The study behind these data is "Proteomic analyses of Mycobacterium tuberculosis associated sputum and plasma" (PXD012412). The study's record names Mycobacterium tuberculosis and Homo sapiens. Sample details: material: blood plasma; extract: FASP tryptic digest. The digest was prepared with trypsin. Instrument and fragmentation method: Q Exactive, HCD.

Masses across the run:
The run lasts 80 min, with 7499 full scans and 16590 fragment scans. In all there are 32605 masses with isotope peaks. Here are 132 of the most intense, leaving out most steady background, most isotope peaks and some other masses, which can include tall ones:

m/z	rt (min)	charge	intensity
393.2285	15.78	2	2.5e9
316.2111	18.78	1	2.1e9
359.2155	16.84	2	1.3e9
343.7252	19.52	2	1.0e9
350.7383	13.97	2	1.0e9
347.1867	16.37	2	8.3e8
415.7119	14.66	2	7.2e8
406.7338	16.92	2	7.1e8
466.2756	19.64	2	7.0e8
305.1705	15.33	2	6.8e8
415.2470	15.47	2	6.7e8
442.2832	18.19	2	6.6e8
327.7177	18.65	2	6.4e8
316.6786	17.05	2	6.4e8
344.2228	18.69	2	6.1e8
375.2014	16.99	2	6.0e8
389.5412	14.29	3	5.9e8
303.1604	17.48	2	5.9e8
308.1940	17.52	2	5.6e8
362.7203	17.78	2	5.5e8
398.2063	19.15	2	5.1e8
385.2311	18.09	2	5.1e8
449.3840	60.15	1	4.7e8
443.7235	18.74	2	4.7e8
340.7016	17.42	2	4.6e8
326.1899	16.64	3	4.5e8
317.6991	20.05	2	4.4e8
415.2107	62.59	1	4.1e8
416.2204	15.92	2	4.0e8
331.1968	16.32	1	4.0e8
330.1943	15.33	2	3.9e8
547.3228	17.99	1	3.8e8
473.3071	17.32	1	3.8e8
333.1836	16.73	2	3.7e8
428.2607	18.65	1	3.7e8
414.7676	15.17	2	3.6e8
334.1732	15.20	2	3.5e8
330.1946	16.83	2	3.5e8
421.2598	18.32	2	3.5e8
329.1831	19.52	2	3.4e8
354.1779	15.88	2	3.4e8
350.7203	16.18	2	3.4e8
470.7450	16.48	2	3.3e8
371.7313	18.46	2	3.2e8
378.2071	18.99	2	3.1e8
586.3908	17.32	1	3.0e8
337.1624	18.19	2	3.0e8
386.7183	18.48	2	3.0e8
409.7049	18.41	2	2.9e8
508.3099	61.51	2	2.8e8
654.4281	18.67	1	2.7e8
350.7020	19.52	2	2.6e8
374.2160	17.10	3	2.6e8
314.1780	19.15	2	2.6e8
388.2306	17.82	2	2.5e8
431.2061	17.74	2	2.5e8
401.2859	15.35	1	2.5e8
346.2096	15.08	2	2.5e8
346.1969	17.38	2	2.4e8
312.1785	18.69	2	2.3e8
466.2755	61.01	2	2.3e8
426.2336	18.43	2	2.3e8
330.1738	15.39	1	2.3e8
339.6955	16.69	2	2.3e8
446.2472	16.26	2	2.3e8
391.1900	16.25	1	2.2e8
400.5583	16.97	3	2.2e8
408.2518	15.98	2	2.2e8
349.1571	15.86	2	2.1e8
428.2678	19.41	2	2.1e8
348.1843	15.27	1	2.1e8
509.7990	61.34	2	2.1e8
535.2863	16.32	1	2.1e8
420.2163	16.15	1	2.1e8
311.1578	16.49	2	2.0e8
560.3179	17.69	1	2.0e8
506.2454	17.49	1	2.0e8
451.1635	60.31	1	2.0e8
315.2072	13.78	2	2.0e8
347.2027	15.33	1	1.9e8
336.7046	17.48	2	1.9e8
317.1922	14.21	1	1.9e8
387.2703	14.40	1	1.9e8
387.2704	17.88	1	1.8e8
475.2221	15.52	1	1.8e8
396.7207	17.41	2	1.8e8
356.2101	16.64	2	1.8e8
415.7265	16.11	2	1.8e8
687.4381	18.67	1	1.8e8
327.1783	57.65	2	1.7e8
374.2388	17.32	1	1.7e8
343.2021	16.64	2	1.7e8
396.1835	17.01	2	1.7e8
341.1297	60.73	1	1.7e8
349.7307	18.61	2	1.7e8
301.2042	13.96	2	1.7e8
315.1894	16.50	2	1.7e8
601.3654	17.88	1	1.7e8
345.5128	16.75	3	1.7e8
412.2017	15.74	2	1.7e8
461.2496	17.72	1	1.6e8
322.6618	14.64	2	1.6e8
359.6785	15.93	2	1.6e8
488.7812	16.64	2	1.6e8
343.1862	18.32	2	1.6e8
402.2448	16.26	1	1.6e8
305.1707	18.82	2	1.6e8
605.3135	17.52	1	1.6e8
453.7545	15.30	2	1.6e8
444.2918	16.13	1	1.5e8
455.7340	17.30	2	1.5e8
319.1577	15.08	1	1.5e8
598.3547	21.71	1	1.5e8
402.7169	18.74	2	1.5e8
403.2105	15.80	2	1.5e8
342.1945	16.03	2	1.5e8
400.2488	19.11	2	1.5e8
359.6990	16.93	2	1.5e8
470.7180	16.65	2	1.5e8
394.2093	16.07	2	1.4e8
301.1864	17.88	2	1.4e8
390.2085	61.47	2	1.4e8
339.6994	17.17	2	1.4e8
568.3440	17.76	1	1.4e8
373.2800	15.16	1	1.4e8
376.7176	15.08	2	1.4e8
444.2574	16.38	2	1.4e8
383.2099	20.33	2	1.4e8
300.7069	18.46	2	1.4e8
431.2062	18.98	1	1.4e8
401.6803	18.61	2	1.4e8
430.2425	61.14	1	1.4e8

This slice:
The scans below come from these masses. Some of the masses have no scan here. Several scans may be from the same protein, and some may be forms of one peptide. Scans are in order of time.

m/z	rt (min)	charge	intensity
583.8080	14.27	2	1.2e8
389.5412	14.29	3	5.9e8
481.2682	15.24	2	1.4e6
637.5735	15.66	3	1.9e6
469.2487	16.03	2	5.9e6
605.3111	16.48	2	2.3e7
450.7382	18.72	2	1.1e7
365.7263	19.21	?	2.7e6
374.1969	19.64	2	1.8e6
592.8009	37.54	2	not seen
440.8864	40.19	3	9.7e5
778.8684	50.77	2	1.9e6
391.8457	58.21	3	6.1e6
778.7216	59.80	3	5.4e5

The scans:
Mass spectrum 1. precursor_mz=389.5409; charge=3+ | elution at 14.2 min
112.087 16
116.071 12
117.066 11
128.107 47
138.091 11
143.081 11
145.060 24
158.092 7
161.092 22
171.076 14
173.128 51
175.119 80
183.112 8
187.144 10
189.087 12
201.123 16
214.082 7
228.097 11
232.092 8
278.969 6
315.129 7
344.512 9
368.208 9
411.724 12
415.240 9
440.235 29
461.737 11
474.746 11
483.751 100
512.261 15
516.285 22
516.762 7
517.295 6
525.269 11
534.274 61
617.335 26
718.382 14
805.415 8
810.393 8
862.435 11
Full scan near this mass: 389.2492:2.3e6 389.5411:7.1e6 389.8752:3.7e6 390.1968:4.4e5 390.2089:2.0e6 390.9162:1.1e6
ID: VTSGSTTTTRR
P(correct): 99%
Source protein: Fibrinogen alpha chain (FGA, P02671)
Fragment ions:
mz,ion
112.087,imm R-NH3
117.066,int. SG-CO
145.060,int. SG
158.092,y1-NH3
161.092,int. TS-CO
171.076,int. TS-H2O
173.128,a2
175.119,y1
183.112,b2-H2O
189.087,int. TS
201.123,b2
214.082,int. SGS-H2O
232.092,int. SGS
368.208,y6++
411.724,y7++
415.240,y3-NH3
440.235,y8++
474.746,y9-H2O++
483.751,y9++
516.285,y4-NH3
525.269,y10-H2O++
534.274,y10++
617.335,y5-NH3
718.382,y6-NH3
805.415,y7-NH3
862.435,y8-NH3

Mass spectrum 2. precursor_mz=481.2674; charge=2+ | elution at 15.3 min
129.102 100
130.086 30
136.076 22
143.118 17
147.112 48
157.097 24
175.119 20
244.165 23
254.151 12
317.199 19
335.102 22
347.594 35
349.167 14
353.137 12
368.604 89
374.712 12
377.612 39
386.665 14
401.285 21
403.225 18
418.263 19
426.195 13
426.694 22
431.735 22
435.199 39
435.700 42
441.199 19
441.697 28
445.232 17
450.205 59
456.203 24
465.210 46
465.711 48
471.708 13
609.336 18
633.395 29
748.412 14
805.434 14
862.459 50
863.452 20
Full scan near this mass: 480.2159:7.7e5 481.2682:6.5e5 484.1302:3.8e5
ID: VGGN(deam)SKGTLK
P(correct): 99%
Source protein: Complement C4-B (C4B, P0C0L5) (or a close relative)
Fragment ions:
mz,ion
129.102,a2
130.086,y1-NH3
147.112,y1
157.097,b2
317.199,y6++
374.712,y7++
403.225,y8++
418.263,y4
431.735,y9++
633.395,y6
748.412,y7
805.434,y8
862.459,y9

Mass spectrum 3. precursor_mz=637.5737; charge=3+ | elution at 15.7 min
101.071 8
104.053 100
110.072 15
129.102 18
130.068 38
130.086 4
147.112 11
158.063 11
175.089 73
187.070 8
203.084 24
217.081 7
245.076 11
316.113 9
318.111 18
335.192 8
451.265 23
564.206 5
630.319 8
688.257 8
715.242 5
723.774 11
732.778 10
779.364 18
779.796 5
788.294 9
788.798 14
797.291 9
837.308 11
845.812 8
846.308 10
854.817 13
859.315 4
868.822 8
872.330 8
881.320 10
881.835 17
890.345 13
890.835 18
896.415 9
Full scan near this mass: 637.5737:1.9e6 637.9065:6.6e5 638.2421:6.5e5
ID: MADEAGSEADHEGTHSTK + a calcium ion in place of two protons (+37.947 Da) (site open)
P(correct): 40%
Source protein: Fibrinogen alpha chain (FGA, P02671), if the peptide is right
Fragment ions:
mz,ion
104.053,imm M
110.072,imm H
129.102,y1-H2O
130.086,y1-NH3
147.112,y1
175.089,a2
187.070,int. AD
203.084,b2
217.081,int. DE-CO
245.076,int. DE
316.113,int. ADE
318.111,b3
335.192,y3
630.319,y6
688.257,y13-H2O++
723.774,y14-H2O++
732.778,y14++
788.294,y15-H2O++
788.798,y15-NH3++
845.812,y16-H2O++
846.308,y16-NH3++
854.817,y16++
890.345,y17++
896.415,y8

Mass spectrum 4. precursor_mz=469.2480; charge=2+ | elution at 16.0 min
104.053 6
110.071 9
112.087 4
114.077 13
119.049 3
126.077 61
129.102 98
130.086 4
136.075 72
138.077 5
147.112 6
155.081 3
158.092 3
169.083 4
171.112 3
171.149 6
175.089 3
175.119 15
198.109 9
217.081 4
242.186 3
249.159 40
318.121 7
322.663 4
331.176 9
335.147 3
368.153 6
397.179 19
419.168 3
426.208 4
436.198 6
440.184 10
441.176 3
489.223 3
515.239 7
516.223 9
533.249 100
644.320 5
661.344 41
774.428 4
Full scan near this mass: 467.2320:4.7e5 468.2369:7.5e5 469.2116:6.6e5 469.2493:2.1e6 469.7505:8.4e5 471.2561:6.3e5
ID: YIKPTC(cam)R
P(correct): 99%
Source protein: Carboxypeptidase B2 (CPB2, Q96IY4)
Fragment ions:
mz,ion
112.087,imm R-NH3
136.075,imm Y
158.092,y1-NH3
175.119,y1
242.186,int. IK
249.159,a2
318.121,y2-NH3
322.663,y5-NH3++
331.176,y5++
335.147,y2
419.168,y3-NH3
436.198,y3
515.239,y4-H2O
516.223,y4-NH3
533.249,y4
644.320,y5-NH3
661.344,y5
774.428,y6

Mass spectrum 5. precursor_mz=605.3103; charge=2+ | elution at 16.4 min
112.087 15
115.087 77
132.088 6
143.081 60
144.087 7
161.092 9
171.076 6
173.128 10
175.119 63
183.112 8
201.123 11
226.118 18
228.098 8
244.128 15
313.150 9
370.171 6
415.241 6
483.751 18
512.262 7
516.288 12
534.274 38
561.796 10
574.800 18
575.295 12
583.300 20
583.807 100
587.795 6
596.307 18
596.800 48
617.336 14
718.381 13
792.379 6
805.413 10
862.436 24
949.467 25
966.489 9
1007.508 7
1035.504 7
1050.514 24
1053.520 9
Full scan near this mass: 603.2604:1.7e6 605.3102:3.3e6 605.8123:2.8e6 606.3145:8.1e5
ID: (carb)-VTSGSTTTTRR
P(correct): 40%
Source protein: Fibrinogen alpha chain (FGA, P02671), if the peptide is right
Fragment ions:
mz,ion
112.087,imm R-NH3
115.087,a1
143.081,b1
175.119,y1
226.118,b2-H2O
244.128,b2
313.150,b3-H2O
370.171,b4-H2O
415.241,y3-NH3
483.751,y9++
516.288,y4-NH3
534.274,y10++
596.307,precursor-H2O++
596.800,precursor-NH3++
617.336,y5-NH3
718.381,y6-NH3
805.413,y7-NH3
862.436,y8-NH3
949.467,y9-NH3
966.489,y9
1007.508,a10
1035.504,b10
1050.514,y10-NH3

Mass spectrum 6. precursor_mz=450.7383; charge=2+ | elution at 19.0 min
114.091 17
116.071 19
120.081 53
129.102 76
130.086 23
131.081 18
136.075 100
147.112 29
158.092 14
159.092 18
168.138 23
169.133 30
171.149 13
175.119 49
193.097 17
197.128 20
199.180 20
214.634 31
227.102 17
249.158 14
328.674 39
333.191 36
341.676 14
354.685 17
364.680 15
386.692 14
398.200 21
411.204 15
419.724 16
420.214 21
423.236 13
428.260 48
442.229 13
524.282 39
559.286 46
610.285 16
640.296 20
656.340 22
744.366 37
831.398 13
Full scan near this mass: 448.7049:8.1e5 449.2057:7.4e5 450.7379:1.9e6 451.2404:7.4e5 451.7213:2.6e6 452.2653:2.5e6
ID: KESRHDK via the M+1 peak
P(correct): 30%
Close rivals: RGQGQAAGR, 5%
Source protein: THO complex subunit 2 (THOC2, Q8NI27), if the peptide is right
Fragment ions, assuming the first:
mz,ion
129.102,y1-H2O
130.086,y1-NH3
147.112,y1

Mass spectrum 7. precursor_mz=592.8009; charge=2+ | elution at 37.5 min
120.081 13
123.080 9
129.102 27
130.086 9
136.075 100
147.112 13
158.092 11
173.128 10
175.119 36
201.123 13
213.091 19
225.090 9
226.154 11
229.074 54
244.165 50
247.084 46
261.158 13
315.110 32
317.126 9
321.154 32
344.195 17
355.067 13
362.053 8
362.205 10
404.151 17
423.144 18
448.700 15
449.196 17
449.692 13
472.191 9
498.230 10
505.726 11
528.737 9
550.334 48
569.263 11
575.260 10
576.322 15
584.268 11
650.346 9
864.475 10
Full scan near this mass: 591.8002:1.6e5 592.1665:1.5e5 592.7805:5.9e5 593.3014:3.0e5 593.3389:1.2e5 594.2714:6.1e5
ID: (carb)-GGYTLVSGYPK
P(correct): 30%
Source protein: Hemopexin (HPX, P02790), if the peptide is right
Fragment ions:
mz,ion
129.102,y1-H2O
130.086,y1-NH3
136.075,imm Y
147.112,y1
226.154,y2-H2O
244.165,y2
404.151,b4-H2O
650.346,y6
864.475,y8

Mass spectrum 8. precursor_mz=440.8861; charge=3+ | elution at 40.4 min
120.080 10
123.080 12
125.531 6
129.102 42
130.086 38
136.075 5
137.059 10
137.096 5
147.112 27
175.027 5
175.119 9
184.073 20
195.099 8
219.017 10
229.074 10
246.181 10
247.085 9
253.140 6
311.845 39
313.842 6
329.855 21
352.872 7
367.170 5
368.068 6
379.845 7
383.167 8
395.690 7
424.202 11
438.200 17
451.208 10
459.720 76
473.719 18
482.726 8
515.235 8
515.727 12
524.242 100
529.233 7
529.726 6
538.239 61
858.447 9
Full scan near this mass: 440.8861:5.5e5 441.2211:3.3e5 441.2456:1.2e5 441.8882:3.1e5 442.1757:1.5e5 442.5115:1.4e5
ID: MKDRDSANSAPK via the M+1 peak
P(correct): 25%
Close rivals: KNNFGN(deam)GRQER, 5%
Fragment ions, assuming the first:
mz,ion
129.102,y1-H2O
130.086,y1-NH3
147.112,y1
367.170,b6++

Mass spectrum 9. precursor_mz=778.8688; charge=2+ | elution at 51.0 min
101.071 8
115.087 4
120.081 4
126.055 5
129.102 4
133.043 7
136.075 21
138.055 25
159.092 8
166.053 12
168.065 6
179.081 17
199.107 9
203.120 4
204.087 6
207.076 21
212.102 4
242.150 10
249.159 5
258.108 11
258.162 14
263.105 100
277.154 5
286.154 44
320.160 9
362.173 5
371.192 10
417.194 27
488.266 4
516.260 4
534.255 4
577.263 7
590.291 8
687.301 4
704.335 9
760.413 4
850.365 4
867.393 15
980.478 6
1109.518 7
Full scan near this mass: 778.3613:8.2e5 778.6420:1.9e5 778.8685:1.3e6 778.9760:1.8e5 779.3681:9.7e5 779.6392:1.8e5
ID: (carb)-YLQEIYNSNNQK
P(correct): 90%
Source protein: Fibrinogen gamma chain (FGG, P02679)
Fragment ions:
mz,ion
101.071,imm Q
129.102,y1-H2O
136.075,imm Y
179.081,a1
207.076,b1
320.160,b2
371.192,int. LQE
534.255,int. QEIY
577.263,b4
590.291,y5
687.301,y6-NH3
704.335,y6
850.365,y7-NH3
867.393,y7
980.478,y8
1109.518,y9

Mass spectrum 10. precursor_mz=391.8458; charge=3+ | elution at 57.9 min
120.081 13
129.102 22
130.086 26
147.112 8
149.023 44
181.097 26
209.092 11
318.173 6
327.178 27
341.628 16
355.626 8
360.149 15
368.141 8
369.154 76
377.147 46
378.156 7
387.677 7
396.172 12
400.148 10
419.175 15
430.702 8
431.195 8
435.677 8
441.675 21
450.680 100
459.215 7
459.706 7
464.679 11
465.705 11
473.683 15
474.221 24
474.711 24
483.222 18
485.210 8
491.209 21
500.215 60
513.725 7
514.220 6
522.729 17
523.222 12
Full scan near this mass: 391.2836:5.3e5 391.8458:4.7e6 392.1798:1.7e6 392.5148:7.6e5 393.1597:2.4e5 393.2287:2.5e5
ID: none found

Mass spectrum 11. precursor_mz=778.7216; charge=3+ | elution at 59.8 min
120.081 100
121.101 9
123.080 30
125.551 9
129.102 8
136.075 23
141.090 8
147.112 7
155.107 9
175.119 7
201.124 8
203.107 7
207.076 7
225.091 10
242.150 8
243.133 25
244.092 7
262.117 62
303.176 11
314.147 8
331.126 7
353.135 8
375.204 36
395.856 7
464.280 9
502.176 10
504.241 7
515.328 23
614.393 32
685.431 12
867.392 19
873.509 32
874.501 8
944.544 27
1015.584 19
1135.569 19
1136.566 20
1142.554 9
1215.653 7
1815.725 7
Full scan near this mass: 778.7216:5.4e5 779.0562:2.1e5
ID: (carb)-AFLEVNEEGSEAAASTAVVIAGR
P(correct): 90%
Source protein: Antithrombin-III (SERPINC1, P01008)
Fragment ions:
mz,ion
120.081,imm F
175.119,y1
242.150,int. IAG
243.133,int. LE
244.092,int. NE
262.117,b2
303.176,y3
375.204,b3
504.241,b4
515.328,y5
614.393,y6
685.431,y7
873.509,y9
944.544,y10
1015.584,y11
1215.653,y13

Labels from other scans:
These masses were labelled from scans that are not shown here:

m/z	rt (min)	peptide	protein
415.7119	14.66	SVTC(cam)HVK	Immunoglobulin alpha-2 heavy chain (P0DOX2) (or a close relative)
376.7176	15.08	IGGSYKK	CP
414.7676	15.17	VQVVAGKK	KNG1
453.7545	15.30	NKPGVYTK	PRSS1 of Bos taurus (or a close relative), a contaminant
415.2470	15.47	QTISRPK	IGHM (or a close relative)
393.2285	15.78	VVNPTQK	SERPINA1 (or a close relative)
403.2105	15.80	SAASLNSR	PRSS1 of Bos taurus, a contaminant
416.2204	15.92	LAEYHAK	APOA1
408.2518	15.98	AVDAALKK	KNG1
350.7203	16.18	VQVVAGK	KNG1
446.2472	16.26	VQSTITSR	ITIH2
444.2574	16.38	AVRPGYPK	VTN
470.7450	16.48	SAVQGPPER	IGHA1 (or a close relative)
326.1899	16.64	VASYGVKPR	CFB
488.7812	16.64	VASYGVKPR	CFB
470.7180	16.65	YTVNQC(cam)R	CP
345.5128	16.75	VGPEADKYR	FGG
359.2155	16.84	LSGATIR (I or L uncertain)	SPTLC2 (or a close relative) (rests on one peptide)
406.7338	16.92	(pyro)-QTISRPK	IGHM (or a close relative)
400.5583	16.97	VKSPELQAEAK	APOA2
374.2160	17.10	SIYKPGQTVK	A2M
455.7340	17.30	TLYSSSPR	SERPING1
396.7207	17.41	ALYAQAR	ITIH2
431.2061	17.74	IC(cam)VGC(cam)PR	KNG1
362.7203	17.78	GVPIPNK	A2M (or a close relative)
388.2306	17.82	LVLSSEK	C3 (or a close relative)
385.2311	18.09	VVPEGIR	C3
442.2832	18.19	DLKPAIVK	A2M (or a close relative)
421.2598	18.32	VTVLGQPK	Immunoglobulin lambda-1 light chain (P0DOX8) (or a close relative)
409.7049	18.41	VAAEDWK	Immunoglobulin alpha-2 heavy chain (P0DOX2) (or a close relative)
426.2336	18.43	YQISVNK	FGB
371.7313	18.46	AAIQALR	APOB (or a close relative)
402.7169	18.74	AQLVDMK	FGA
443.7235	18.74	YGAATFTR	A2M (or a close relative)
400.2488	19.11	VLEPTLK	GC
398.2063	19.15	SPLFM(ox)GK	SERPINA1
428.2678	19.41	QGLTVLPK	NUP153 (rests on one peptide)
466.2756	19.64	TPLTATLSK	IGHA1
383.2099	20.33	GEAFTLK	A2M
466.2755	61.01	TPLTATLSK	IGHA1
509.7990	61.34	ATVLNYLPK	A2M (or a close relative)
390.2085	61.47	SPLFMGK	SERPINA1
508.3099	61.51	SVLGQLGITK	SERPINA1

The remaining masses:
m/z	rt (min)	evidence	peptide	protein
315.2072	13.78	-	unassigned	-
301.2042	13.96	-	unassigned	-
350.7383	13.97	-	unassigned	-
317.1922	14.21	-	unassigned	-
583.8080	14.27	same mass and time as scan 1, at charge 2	VTSGSTTTTRR	FGA
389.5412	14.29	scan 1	VTSGSTTTTRR	FGA
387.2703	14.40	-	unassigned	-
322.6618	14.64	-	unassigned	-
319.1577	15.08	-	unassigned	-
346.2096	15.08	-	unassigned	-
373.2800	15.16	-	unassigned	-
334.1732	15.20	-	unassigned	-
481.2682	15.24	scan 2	VGGN(deam)SKGTLK	C4B (or a close relative)
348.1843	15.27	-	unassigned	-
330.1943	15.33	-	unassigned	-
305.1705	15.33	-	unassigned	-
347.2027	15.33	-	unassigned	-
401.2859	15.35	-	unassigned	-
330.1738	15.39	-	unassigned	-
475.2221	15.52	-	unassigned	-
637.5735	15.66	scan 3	MADEAGSEADHEGTHSTK, carrying a calcium ion in place of two protons (+37.947 Da) at an undetermined site (only a guess)	FGA, if the peptide is right
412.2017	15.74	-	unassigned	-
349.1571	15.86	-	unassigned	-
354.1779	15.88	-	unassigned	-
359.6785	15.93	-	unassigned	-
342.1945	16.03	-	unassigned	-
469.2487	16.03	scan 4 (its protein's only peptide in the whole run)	YIKPTC(cam)R	CPB2 (rests on one peptide)
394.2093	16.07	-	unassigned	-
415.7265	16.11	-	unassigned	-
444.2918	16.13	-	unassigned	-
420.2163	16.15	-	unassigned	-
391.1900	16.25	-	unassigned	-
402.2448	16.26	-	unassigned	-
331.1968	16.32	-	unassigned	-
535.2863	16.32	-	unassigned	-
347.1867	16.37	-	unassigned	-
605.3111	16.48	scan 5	(carb)-VTSGSTTTTRR (only a guess)	FGA, if the peptide is right
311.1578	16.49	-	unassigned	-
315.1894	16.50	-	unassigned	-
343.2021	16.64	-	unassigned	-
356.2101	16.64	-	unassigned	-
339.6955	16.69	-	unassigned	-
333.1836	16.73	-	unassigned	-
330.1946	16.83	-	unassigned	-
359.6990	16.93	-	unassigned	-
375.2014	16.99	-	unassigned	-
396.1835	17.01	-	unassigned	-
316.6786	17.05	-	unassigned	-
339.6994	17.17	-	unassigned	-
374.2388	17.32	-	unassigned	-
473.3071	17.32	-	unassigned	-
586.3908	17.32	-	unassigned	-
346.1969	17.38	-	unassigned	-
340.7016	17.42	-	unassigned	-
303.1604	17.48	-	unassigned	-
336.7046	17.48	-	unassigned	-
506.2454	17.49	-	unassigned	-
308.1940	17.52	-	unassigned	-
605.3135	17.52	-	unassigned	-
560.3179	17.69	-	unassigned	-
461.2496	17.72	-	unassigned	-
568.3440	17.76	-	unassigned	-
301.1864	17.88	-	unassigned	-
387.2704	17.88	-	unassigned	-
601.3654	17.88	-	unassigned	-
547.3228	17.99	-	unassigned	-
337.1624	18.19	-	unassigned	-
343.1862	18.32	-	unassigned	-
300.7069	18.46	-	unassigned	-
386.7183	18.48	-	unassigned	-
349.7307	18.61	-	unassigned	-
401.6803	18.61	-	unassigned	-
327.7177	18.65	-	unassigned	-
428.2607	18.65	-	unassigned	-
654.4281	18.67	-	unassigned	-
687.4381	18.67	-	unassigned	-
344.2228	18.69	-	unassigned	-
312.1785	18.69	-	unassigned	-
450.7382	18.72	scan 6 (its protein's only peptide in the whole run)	KESRHDK via the M+1 peak (only a guess)	THOC2, if the peptide is right (rests on one peptide)
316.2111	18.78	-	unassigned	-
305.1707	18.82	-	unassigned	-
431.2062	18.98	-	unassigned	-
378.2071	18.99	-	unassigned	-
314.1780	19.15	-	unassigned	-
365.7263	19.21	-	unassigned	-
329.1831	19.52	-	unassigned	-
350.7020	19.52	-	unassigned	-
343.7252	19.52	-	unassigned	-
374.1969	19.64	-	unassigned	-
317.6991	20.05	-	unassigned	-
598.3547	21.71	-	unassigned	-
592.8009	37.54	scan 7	(carb)-GGYTLVSGYPK (only a guess)	HPX, if the peptide is right
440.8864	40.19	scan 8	MKDRDSANSAPK via the M+1 peak (only a guess)	-
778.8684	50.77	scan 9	(carb)-YLQEIYNSNNQK	FGG
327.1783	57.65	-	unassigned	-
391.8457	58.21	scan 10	unassigned	-
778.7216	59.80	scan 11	(carb)-AFLEVNEEGSEAAASTAVVIAGR	SERPINC1
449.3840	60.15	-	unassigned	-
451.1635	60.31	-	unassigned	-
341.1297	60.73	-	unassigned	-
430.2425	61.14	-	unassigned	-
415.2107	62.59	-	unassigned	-